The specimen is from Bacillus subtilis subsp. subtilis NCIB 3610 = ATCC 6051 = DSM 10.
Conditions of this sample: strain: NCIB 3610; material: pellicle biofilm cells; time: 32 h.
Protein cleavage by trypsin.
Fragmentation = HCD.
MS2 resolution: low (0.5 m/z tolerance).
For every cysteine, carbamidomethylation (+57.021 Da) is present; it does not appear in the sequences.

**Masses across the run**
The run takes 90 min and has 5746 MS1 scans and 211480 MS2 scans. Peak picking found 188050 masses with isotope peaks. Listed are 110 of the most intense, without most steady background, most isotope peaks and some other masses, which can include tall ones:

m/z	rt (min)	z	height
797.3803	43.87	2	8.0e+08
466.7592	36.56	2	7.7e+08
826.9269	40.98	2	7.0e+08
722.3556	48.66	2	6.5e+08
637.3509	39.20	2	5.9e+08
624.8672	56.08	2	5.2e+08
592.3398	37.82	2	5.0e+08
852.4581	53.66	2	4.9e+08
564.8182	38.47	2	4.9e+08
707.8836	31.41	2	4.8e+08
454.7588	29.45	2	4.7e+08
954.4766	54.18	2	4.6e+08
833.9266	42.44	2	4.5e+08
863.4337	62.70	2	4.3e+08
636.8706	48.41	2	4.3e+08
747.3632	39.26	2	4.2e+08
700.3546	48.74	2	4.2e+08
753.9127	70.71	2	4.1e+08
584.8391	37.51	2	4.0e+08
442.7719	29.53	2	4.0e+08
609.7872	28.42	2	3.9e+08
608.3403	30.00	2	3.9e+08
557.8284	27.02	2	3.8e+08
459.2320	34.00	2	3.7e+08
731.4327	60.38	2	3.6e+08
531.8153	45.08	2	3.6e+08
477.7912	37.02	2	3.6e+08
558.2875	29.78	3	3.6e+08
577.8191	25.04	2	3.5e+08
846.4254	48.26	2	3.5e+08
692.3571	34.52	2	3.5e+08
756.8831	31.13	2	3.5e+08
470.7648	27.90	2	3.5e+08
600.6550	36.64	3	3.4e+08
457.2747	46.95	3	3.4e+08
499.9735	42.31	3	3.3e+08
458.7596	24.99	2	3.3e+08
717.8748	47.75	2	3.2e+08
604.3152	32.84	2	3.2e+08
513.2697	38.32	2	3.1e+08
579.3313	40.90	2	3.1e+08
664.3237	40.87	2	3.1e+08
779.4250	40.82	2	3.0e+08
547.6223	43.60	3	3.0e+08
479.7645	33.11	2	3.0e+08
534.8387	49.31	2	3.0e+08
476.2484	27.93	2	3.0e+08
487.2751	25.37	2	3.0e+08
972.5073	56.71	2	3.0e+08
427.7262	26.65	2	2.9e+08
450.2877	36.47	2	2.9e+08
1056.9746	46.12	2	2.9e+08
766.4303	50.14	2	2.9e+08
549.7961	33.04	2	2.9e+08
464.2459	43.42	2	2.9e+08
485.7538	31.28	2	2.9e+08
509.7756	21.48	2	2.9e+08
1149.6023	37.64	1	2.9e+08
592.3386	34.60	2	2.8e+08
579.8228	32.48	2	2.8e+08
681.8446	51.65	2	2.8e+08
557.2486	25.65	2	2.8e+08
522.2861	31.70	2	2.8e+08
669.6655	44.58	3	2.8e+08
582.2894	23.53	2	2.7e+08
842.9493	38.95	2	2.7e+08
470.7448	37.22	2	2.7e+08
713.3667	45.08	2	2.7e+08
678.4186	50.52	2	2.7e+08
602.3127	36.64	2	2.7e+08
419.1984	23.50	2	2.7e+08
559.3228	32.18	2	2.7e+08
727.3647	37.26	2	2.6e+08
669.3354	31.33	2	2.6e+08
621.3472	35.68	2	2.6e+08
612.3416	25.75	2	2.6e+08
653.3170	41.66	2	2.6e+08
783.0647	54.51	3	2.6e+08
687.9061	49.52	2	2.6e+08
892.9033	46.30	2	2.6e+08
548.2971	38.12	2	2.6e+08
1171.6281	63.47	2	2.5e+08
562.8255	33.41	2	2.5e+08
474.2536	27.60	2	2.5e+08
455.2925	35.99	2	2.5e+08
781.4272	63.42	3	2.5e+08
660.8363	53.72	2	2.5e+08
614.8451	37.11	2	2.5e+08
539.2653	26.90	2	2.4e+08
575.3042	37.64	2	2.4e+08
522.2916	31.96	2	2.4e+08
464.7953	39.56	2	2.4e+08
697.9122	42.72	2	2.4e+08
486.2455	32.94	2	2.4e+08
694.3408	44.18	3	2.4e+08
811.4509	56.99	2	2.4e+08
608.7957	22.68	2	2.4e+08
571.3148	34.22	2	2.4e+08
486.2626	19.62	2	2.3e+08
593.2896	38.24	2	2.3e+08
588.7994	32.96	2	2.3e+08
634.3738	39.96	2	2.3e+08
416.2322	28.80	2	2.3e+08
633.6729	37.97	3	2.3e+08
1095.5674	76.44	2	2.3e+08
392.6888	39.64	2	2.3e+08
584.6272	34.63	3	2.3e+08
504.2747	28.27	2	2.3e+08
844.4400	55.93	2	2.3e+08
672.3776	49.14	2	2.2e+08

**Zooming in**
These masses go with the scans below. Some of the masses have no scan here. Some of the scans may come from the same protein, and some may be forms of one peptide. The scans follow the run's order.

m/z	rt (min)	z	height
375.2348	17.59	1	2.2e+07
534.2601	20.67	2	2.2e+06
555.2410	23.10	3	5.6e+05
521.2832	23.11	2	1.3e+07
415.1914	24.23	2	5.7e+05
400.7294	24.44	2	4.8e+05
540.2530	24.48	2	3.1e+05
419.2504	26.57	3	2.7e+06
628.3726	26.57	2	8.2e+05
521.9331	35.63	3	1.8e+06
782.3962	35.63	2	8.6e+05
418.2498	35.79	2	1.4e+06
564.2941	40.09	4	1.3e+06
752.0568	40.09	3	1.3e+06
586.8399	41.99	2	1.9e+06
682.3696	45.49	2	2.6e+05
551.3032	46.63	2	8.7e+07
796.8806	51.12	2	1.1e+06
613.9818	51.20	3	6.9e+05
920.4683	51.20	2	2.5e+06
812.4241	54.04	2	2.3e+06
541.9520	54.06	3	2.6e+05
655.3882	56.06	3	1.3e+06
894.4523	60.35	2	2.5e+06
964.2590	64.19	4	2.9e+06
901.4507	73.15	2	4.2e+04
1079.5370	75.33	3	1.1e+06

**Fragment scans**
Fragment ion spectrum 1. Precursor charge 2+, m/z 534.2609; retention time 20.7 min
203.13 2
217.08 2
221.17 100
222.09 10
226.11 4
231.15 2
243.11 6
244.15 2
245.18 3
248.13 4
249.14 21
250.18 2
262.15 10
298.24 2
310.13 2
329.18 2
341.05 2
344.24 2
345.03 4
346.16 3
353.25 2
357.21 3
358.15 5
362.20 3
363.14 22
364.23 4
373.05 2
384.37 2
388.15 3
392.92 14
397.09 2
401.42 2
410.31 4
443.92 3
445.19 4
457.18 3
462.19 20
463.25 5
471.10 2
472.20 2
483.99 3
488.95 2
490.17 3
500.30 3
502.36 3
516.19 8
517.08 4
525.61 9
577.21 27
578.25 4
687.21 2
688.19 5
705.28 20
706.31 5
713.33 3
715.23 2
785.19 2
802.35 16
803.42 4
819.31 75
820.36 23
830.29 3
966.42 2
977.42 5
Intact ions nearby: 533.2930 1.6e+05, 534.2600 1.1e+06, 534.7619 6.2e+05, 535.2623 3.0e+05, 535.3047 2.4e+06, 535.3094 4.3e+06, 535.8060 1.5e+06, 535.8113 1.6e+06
Proposed peptide: TFNQDVTSR
How sure: 0.99
Next best: none
From: DNA topoisomerase 3 (topB, P96583)
Annotation:
221.17,a2
231.15,b2-H2O
249.14,b2
262.15,y2
363.14,b3 or y3
445.19,y4-NH3
462.19,y4
577.21,y5
705.28,y6 or b6
802.35,y7-NH3
803.42,y7-NH3 iso1
819.31,y7
820.36,y7 iso1

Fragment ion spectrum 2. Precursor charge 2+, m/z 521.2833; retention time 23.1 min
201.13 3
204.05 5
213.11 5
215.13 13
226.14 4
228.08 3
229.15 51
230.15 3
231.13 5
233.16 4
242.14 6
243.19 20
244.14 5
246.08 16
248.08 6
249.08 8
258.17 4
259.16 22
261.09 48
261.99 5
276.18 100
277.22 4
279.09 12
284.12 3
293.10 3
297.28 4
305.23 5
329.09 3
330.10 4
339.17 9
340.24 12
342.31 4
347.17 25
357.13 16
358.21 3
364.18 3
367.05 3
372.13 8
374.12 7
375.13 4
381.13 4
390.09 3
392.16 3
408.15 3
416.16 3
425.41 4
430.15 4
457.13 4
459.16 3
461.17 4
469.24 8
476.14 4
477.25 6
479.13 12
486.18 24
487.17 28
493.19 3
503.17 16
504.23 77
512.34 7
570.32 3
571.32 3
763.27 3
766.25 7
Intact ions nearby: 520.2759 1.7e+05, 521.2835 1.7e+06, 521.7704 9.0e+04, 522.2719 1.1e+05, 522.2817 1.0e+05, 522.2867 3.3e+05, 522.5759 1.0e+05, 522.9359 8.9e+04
Proposed peptide: IPKEINAEQ
How sure: 0.50
Next best: other [0.50]
From: Uncharacterized protein YoaR (yoaR, O34611), if the peptide is right
Annotation:
259.16,y2-NH3
276.18,y2
329.09,y3-H2O
330.10,y3-NH3
339.17,b3
347.17,y3
461.17,y4

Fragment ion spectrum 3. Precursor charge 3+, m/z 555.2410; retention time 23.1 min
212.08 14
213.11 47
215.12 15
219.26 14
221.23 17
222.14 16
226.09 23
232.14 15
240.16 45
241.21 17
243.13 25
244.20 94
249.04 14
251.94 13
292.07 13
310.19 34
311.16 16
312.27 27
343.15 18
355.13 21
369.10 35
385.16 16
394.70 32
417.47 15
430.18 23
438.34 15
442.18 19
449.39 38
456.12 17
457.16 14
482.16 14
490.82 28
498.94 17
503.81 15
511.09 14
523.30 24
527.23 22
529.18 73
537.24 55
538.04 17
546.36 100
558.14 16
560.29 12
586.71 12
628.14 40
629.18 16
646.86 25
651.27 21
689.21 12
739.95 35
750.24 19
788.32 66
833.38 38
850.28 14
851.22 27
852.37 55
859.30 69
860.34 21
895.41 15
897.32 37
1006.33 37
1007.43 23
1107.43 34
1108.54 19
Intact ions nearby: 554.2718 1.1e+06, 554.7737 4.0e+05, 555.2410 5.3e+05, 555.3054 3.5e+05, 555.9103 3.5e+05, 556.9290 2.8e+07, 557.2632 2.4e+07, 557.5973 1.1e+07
Proposed peptide: GQGEGQTFACVCGHR
How sure: 0.99
Next best: none
From: DNA topoisomerase 3 (topB, P96583)
Annotation:
215.12,a3 or b5++
226.09,b3-NH3
243.13,b3
312.27,y2
355.13,b4-NH3
369.10,y3
503.81,y8++
511.09,y4-H2O
529.18,y4
628.14,y5
629.18,y5 iso1
646.86,y11++
739.95,y13++
788.32,y6
859.30,y7
860.34,y7 iso1
1006.33,y8
1007.43,y8 iso1
1107.43,y9
1108.54,y9 iso1

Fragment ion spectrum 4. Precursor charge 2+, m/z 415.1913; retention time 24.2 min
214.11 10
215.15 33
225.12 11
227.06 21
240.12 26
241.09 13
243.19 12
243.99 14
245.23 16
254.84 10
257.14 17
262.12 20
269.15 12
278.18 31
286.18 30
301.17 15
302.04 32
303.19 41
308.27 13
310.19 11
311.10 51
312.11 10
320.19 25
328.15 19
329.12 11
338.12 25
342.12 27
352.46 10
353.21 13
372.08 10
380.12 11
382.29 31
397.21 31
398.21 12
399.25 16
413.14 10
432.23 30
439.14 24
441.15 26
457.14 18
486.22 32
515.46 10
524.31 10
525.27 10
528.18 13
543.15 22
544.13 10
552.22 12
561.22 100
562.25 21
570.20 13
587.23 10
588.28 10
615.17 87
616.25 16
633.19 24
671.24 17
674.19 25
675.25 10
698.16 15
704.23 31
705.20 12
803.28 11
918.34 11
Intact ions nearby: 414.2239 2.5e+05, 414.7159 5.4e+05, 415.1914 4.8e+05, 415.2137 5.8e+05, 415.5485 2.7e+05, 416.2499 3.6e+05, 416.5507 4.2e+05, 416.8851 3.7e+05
Proposed peptide: DVSSYMK
How sure: 0.90
Next best: none
From: DNA topoisomerase 3 (topB, P96583)
Annotation:
215.15,b2
278.18,y2
302.04,b3
308.27,y5++
441.15,y3
528.18,y4
552.22,b5
615.17,y5
616.25,y5 iso1

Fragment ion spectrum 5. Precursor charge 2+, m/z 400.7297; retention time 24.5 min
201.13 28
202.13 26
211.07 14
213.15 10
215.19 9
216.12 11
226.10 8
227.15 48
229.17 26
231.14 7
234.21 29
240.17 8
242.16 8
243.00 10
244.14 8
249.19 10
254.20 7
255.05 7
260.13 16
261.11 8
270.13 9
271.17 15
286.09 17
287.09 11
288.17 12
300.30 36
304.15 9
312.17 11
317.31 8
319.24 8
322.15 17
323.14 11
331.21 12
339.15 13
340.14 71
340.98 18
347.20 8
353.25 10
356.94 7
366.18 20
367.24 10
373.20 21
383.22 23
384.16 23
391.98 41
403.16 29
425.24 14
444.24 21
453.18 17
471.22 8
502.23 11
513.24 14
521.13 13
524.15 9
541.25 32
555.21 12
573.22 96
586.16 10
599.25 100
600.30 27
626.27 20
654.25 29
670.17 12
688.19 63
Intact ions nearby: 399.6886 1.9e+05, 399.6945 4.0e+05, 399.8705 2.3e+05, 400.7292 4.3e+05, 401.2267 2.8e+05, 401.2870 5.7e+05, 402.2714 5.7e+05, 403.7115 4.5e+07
Proposed peptide: SNPELLK
How sure: 0.95
Next best: none
From: Uncharacterized protein YfkI (yfkI, O34418)
Annotation:
242.16,y2-H2O
260.13,y2
271.17,a3
300.30,y5++
373.20,y3
391.98,p-H2O++
502.23,y4
524.15,b5-NH3
541.25,b5
599.25,y5
600.30,y5 iso1
654.25,b6

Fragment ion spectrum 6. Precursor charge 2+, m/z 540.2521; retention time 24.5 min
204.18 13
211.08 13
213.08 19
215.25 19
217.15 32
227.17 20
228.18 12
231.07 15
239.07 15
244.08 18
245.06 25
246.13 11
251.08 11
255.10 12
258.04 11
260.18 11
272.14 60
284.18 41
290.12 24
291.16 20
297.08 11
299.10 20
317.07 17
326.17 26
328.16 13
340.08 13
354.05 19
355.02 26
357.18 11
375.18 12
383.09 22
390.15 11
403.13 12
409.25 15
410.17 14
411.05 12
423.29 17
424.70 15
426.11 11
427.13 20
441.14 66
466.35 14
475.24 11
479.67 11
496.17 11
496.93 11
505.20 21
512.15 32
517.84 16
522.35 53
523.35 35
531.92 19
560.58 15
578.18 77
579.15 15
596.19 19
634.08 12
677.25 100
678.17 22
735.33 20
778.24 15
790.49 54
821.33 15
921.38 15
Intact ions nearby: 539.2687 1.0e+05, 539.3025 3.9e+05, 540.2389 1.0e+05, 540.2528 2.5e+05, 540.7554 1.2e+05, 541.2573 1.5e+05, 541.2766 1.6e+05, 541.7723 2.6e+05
Proposed peptide: GTMLVCQDR
How sure: 0.99
Next best: none
From: DNA topoisomerase 3 (topB, P96583)
Annotation:
272.14,b3-H2O
290.12,b3 or y2
403.13,b4
512.15,y8++
578.18,y4
579.15,y4 iso1
677.25,y5
678.17,y5 iso1
790.49,y6
921.38,y7

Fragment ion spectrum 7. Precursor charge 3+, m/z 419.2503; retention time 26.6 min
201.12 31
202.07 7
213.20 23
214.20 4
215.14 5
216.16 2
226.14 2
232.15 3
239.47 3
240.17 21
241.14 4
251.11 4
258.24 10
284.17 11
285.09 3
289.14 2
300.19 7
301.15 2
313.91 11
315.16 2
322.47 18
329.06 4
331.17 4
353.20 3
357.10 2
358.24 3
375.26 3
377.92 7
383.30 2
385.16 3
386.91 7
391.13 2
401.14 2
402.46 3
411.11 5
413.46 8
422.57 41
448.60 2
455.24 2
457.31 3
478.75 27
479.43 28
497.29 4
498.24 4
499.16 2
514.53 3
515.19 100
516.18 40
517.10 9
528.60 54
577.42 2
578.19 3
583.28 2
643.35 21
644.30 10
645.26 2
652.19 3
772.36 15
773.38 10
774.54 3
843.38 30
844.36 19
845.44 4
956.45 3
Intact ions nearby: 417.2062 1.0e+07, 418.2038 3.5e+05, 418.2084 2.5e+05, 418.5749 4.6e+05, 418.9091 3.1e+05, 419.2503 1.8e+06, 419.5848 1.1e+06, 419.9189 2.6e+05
Proposed peptide: TVVLAEKPSVGR
How sure: 0.99
Next best: none
From: DNA topoisomerase 3 (topB, P96583)
Annotation:
201.12,b2
232.15,y2
258.24,y5++ or y7+++
300.19,b3
322.47,y6++
331.17,y3
401.14,y4-NH3
422.57,y8++
478.75,y9++
497.29,y5-H2O
498.24,y5-NH3
515.19,y5
516.18,y5 iso1
528.60,y10++
643.35,y6
644.30,y6 iso1
772.36,y7
843.38,y8
844.36,y8 iso1
956.45,y9

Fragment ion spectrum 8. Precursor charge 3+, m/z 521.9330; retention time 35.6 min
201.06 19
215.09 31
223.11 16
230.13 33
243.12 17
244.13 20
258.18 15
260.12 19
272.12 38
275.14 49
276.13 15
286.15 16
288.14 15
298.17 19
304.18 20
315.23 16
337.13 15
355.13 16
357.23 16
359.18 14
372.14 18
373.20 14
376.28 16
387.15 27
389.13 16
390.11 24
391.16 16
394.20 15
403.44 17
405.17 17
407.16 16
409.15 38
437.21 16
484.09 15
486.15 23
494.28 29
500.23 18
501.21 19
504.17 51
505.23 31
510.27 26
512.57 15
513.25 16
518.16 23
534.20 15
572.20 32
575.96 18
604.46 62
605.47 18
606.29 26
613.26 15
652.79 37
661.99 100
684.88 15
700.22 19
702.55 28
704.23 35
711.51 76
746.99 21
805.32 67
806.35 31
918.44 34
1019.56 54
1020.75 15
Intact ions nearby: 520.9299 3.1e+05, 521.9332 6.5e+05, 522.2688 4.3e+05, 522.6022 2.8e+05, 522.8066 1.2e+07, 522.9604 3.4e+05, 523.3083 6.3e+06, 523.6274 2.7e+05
Proposed peptide: AAVDGMTLTWQDKK
How sure: 0.99
Next best: none
From: DNA topoisomerase 3 (topB, P96583)
Annotation:
275.14,y2
357.23,b4
372.14,y3-H2O
390.11,y3
403.44,y10+++ or y6++
500.23,y4-H2O
501.21,y4-NH3 or y8-H2O++
510.27,y8++
518.16,y4
575.96,y9++
604.46,y10++
661.99,y11++
700.22,b13-H2O++
704.23,y5
711.51,y12++
746.99,y13++
805.32,y6
806.35,y6 iso1
918.44,y7
1019.56,y8
1020.75,y8 iso1

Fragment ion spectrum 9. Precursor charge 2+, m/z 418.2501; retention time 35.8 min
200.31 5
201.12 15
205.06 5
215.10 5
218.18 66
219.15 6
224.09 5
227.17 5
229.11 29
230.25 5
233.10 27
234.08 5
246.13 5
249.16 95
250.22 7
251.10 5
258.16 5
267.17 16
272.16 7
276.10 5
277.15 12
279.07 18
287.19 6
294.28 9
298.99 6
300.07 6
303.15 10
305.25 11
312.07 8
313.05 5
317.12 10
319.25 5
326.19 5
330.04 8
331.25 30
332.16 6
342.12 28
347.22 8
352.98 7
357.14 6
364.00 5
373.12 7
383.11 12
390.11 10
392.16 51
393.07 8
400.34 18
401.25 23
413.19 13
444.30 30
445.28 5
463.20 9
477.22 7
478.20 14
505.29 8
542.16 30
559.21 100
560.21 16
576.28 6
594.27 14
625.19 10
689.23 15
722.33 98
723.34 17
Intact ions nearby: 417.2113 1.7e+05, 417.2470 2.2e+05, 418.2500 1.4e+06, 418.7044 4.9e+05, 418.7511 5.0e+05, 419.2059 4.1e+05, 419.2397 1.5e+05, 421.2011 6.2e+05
Proposed peptide: LYDLIAK
How sure: 0.99
Next best: none
From: DNA topoisomerase 3 (topB, P96583)
Annotation:
201.12,y2-NH3
218.18,y2
249.16,a2
277.15,b2
331.25,y3
392.16,b3
393.07,b3 iso1
444.30,y4
445.28,y4 iso1
477.22,a4
505.29,b4
559.21,y5
560.21,y5 iso1
689.23,b6
722.33,y6
723.34,y6 iso1

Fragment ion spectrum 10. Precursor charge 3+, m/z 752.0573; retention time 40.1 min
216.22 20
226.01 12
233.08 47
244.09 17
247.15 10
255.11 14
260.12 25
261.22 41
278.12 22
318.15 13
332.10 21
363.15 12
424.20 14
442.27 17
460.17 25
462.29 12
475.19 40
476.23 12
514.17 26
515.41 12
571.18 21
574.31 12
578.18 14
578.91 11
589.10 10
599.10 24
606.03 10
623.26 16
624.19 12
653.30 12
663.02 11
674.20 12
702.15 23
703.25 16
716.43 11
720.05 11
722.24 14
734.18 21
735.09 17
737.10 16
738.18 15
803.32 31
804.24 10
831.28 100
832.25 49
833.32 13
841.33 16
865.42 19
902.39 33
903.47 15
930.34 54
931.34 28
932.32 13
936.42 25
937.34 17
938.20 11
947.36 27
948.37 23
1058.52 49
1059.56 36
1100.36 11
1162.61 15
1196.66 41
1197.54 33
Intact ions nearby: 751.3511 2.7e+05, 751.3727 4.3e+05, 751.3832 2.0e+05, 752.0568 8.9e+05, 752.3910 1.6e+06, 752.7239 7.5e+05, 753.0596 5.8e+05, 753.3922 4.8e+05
Proposed peptide: DRLEGMEVKPYAQYVSQIK
How sure: 0.99
Next best: none
From: DNA topoisomerase 3 (topB, P96583)
Annotation:
244.09,a2
260.12,y2
475.19,y4
476.23,y4 iso1
514.17,b4
571.18,b5
574.31,y5
578.18,b10++
663.02,y11++
674.20,a6
702.15,b6
803.32,a7
831.28,b7
832.25,b7 iso1
841.33,b14++
865.42,y7
902.39,a8
930.34,b8
931.34,b8 iso1
936.42,y8
937.34,y8 iso1
1058.52,b9
1059.56,b9 iso1
1196.66,y10
1197.54,y10 iso1

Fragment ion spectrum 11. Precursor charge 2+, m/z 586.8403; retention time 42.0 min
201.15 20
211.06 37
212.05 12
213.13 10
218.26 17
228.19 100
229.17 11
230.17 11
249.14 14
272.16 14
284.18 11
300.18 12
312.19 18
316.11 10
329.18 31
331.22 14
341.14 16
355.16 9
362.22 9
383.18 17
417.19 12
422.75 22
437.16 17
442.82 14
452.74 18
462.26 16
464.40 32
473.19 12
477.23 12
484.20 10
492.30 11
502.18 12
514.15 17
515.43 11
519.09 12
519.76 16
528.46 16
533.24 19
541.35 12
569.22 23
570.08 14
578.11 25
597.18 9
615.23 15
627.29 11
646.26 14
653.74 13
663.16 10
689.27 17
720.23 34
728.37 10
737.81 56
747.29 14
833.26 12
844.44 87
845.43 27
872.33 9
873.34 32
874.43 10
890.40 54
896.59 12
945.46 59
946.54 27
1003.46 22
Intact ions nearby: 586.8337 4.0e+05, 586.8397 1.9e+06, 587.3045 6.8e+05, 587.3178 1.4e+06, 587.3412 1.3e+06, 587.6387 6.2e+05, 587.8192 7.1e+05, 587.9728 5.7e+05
Proposed peptide: VQTPTLAMIAK
How sure: 0.99
Next best: none
From: DNA topoisomerase 3 (topB, P96583)
Annotation:
211.06,b2-NH3
218.26,y2
228.19,b2
312.19,b3-NH3
329.18,b3
331.22,y3
422.75,y8++
462.26,y4
533.24,y5
578.11,p-H2O++
646.26,y6
747.29,y7
844.44,y8
845.43,y8 iso1
945.46,y9
946.54,y9 iso1

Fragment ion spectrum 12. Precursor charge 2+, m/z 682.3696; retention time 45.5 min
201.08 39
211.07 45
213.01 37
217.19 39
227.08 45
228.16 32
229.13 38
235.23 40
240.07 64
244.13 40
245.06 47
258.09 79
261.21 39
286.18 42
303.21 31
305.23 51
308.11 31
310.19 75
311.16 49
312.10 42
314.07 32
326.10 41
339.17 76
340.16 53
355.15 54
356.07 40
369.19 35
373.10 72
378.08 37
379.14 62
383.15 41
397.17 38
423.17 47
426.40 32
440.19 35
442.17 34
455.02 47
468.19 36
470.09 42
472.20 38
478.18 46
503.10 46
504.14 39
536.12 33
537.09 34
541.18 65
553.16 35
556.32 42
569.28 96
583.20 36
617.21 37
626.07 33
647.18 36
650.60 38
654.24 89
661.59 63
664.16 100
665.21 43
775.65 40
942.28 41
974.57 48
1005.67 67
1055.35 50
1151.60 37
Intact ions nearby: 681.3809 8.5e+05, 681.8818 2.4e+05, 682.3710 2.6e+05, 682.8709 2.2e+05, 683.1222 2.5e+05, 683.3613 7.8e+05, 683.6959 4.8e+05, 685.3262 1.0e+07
Proposed peptide: no reliable match

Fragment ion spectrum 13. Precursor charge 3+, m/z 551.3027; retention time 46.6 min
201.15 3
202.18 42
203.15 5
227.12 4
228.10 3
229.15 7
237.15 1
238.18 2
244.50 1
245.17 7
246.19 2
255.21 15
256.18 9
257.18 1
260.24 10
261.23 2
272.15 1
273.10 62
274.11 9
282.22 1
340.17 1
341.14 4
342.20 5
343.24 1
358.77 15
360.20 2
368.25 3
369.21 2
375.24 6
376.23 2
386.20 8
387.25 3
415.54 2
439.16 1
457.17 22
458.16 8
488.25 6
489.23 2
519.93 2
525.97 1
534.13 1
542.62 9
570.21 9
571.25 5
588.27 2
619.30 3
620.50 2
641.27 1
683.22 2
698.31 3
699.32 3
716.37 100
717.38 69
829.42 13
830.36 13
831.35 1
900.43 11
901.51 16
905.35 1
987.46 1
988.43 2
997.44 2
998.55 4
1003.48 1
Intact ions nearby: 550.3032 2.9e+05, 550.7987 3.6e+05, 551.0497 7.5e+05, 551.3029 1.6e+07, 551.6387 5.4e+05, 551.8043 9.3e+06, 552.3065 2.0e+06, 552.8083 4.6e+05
Proposed peptide: unidentified

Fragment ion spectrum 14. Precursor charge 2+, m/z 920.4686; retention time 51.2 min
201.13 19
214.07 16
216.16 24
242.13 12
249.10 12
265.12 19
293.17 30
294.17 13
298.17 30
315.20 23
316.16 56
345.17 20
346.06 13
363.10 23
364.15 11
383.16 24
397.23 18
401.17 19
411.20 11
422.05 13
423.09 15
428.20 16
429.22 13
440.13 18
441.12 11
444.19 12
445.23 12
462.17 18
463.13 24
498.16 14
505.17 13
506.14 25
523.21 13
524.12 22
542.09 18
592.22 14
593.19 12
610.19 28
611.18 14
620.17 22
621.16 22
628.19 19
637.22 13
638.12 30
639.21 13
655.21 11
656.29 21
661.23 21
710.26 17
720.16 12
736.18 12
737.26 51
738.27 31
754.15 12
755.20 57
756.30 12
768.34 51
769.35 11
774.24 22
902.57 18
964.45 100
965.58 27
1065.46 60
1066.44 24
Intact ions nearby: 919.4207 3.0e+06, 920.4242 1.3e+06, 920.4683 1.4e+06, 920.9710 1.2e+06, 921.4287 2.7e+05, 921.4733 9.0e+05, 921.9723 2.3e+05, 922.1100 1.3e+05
Proposed peptide: EADIQAFTPVPYYGIR
How sure: 0.99
Next best: none
From: DNA topoisomerase 3 (topB, P96583)
Annotation:
201.13,b2
298.17,b3-H2O
316.16,b3
345.17,y3
401.17,a4
411.20,b4-H2O
610.19,b6-H2O
628.19,b6
768.34,y6
769.35,y6 iso1
964.45,y8
965.58,y8 iso1
1065.46,y9
1066.44,y9 iso1

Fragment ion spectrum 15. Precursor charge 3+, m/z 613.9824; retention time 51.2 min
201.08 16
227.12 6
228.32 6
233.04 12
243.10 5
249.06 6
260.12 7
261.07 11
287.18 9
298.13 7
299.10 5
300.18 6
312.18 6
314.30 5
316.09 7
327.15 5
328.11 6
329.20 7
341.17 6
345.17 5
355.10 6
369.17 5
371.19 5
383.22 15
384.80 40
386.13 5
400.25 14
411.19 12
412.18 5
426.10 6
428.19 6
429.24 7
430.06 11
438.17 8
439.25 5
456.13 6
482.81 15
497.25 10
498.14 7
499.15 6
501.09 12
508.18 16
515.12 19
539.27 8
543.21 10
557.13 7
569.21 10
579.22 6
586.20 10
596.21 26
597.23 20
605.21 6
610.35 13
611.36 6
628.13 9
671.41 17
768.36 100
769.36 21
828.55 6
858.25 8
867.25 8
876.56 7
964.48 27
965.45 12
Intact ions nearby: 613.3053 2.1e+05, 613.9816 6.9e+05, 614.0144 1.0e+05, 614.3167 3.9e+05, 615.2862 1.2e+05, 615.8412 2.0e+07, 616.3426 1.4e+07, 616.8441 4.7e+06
Same neutral mass as scan 14, at another charge and at about the same time. The peaks in common include that scan's b2, b3, b6, y3, y6 and y8.
Proposed peptide: EADIQAFTPVPYYGIR
How sure: 0.99
Next best: none
From: DNA topoisomerase 3 (topB, P96583)
Annotation:
201.08,b2
298.13,b3-H2O
316.09,b3
345.17,y3
384.80,y6++
411.19,b4-H2O
429.24,b4
482.81,y8++
508.18,y4
539.27,b5-H2O
557.13,b5
610.35,b6-H2O
611.36,b6-H2O iso1
628.13,b6
671.41,y5
768.36,y6
769.36,y6 iso1
867.25,y7
876.56,b8
964.48,y8
965.45,y8 iso1

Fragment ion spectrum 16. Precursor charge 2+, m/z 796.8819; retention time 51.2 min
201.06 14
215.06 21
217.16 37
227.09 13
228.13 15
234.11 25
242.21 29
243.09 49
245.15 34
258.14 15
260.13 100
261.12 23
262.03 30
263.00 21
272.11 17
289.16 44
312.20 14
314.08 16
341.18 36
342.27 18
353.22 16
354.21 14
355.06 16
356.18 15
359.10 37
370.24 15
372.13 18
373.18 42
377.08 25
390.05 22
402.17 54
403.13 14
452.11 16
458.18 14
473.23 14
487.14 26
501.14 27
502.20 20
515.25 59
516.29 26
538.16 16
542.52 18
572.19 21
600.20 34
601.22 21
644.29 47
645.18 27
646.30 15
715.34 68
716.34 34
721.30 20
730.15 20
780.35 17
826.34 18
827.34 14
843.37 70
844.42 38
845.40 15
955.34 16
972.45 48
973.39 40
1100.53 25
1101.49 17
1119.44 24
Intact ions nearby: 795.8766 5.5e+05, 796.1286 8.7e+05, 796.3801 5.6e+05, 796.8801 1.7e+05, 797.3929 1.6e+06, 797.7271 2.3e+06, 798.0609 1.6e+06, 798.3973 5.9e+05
Proposed peptide: unidentified

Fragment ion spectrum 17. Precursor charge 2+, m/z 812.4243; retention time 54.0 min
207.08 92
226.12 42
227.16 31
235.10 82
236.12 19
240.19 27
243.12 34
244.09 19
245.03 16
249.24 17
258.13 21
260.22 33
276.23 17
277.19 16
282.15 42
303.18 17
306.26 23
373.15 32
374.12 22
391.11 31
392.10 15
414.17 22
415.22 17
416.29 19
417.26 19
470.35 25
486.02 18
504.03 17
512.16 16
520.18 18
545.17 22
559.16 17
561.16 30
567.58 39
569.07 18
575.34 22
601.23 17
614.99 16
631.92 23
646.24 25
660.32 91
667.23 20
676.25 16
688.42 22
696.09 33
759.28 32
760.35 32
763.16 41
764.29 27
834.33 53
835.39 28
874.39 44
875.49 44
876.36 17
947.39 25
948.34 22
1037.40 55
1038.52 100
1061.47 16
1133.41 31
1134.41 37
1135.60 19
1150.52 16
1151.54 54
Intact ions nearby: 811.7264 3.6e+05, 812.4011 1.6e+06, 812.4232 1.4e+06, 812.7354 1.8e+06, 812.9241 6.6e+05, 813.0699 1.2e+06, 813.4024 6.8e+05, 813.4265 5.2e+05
Proposed peptide: SFAPALYDLTELQR
How sure: 0.99
Next best: none
From: DNA topoisomerase 3 (topB, P96583)
Annotation:
207.08,a2
235.10,b2
303.18,y2
306.26,b3
416.29,y3
545.17,y4
559.16,a6
646.24,y5
660.32,y11++
759.28,y6
874.39,y7
1037.40,y8
1061.47,b10-H2O
1150.52,y9

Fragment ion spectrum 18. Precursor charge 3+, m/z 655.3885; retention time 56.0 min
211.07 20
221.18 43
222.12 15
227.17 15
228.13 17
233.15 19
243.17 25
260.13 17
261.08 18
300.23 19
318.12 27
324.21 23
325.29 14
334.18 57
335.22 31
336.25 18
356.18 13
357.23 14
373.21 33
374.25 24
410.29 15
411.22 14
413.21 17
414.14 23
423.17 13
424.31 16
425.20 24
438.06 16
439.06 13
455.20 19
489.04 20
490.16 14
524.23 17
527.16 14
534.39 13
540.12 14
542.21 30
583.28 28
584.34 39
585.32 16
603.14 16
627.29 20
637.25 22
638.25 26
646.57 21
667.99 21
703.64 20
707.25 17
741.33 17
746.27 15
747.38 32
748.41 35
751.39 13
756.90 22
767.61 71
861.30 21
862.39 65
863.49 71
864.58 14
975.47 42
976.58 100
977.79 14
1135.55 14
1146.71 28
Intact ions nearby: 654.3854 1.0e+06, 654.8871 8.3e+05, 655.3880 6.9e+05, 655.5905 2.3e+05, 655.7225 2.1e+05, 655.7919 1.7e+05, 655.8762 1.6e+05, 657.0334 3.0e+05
Proposed peptide: GIFLGAAAGAALSLLHKPTR
How sure: 0.90
Next best: none
From: Uncharacterized protein YfkI (yfkI, O34418)
Annotation:
318.12,b3
356.18,y3-NH3
373.21,y3
413.21,b4-H2O
638.25,y5
667.99,y13++
703.64,y14++
751.39,y6
767.61,y16++
1135.55,y10

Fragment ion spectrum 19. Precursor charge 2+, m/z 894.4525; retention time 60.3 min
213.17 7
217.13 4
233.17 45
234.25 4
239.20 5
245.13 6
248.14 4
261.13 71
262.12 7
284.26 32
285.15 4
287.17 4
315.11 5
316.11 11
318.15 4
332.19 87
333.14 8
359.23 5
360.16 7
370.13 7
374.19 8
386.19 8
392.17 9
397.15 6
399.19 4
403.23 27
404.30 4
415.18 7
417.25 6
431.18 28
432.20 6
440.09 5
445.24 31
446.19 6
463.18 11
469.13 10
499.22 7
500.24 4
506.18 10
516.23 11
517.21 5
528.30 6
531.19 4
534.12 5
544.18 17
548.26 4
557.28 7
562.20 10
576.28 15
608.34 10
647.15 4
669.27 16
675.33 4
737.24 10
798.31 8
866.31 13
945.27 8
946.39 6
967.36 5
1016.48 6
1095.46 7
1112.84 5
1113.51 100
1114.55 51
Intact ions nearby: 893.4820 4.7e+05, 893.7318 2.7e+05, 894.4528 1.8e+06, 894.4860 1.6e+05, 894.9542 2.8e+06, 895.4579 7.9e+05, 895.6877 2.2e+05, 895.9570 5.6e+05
Proposed peptide: FLAVLMPAFEYEETK
How sure: 0.99
Next best: none
From: DNA topoisomerase 3 (topB, P96583)
Annotation:
233.17,a2
248.14,y2
261.13,b2
332.19,b3
359.23,y3-H2O
360.16,y3-NH3
403.23,a4
431.18,b4
432.20,b4 iso1
506.18,y4
516.23,a5
544.18,b5
557.28,y9++
669.27,y5
675.33,b6
798.31,y6
1016.48,y8
1095.46,y9-H2O
1113.51,y9
1114.55,y9 iso1

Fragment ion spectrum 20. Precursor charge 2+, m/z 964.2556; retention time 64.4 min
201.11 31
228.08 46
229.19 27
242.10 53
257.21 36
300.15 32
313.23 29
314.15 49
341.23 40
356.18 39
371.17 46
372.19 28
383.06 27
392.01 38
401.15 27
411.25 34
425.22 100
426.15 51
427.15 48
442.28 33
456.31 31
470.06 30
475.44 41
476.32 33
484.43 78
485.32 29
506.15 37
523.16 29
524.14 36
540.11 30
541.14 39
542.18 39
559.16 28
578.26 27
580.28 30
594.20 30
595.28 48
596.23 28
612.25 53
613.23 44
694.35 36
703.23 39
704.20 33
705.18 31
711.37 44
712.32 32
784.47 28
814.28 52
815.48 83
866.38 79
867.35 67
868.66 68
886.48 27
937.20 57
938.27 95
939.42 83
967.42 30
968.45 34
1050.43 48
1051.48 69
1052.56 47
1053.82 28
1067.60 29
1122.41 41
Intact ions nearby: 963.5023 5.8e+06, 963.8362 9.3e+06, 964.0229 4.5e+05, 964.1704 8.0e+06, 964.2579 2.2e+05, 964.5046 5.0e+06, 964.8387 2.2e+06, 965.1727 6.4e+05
Proposed peptide: unidentified

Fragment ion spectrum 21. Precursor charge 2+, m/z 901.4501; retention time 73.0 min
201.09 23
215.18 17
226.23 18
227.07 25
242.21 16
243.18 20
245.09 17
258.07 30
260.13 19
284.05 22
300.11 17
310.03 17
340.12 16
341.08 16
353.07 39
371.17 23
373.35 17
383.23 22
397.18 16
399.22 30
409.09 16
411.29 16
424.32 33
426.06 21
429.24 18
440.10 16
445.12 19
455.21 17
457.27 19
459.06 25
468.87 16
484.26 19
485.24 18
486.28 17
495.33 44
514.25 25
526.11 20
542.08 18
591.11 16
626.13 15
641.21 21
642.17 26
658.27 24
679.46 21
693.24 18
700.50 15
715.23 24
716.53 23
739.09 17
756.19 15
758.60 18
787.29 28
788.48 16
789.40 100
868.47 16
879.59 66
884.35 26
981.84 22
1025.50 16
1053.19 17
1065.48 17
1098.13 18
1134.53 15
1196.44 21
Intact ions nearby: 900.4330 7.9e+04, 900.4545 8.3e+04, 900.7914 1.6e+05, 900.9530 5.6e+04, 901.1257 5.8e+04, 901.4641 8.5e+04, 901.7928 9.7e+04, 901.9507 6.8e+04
Proposed peptide: no confident match

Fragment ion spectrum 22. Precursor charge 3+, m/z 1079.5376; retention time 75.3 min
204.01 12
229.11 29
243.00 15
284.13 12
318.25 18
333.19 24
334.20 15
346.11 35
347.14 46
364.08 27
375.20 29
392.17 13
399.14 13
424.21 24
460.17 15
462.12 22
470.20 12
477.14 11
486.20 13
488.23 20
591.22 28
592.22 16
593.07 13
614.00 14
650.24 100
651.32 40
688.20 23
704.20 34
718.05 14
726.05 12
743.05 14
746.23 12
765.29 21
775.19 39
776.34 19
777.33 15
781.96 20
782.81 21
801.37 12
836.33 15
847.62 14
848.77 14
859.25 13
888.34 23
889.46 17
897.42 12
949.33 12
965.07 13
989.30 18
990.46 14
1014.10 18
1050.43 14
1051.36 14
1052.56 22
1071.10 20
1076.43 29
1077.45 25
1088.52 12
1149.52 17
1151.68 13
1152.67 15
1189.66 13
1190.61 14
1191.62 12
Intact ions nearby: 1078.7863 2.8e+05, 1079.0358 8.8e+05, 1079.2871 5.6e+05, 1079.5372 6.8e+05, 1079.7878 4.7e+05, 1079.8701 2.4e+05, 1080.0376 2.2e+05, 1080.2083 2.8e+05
Proposed peptide: GNGYLEGDQYIVTWALGHLVTLADPEGYGK
How sure: 0.90
Next best: none
From: DNA topoisomerase 3 (topB, P96583)
Annotation:
204.01,y2
229.11,b3
346.11,b7++
375.20,b4-NH3
392.17,b4
424.21,y4
488.23,b5-NH3
650.24,y6
651.32,y6 iso1
765.29,y7
836.33,y8
949.33,y9 or y26+++
1014.10,y19++
1050.43,y10
1149.52,y11

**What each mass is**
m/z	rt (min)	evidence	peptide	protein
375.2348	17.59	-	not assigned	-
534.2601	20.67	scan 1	TFNQDVTSR	topB
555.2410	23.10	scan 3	GQGEGQTFACVCGHR	topB
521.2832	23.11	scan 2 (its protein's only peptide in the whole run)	IPKEINAEQ (only a guess)	yoaR, if the peptide is right (rests on one peptide)
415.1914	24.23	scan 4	DVSSYMK	topB
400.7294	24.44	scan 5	SNPELLK	yfkI
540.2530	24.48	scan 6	GTMLVCQDR	topB
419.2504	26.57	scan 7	TVVLAEKPSVGR	topB
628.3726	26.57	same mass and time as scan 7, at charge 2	TVVLAEKPSVGR	topB
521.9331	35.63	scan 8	AAVDGMTLTWQDKK	topB
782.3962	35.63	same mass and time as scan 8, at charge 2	AAVDGMTLTWQDKK	topB
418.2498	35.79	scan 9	LYDLIAK	topB
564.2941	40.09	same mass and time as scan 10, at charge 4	DRLEGMEVKPYAQYVSQIK	topB
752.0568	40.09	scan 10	DRLEGMEVKPYAQYVSQIK	topB
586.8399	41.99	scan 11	VQTPTLAMIAK	topB
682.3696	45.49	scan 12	not assigned	-
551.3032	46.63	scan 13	not assigned	-
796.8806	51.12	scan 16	not assigned	-
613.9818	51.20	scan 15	EADIQAFTPVPYYGIR	topB
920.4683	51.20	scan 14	EADIQAFTPVPYYGIR	topB
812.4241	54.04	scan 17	SFAPALYDLTELQR	topB
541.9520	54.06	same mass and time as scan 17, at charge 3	SFAPALYDLTELQR	topB
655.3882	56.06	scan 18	GIFLGAAAGAALSLLHKPTR	yfkI
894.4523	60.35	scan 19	FLAVLMPAFEYEETK	topB
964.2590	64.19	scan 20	not assigned	-
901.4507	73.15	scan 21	not assigned	-
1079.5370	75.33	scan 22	GNGYLEGDQYIVTWALGHLVTLADPEGYGK	topB

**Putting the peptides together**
- Scans 1, 3, 4, 6, 7, 8, 9, 10, 11, 14, 15, 17, 19 and 22: 13 peptides of DNA topoisomerase 3 (topB, P96583). These scans cover residues 4-15, 27-56, 191-201, 203-232, 238-246, 268-281, 328-346, 387-393, 395-409, 628-636, 663-677 and 698-704 of its 727 residues.
- Scans 5 and 18: 2 peptides of Uncharacterized protein YfkI (yfkI, O34418). These scans cover residues 10-29 and 48-54 of its 106 residues.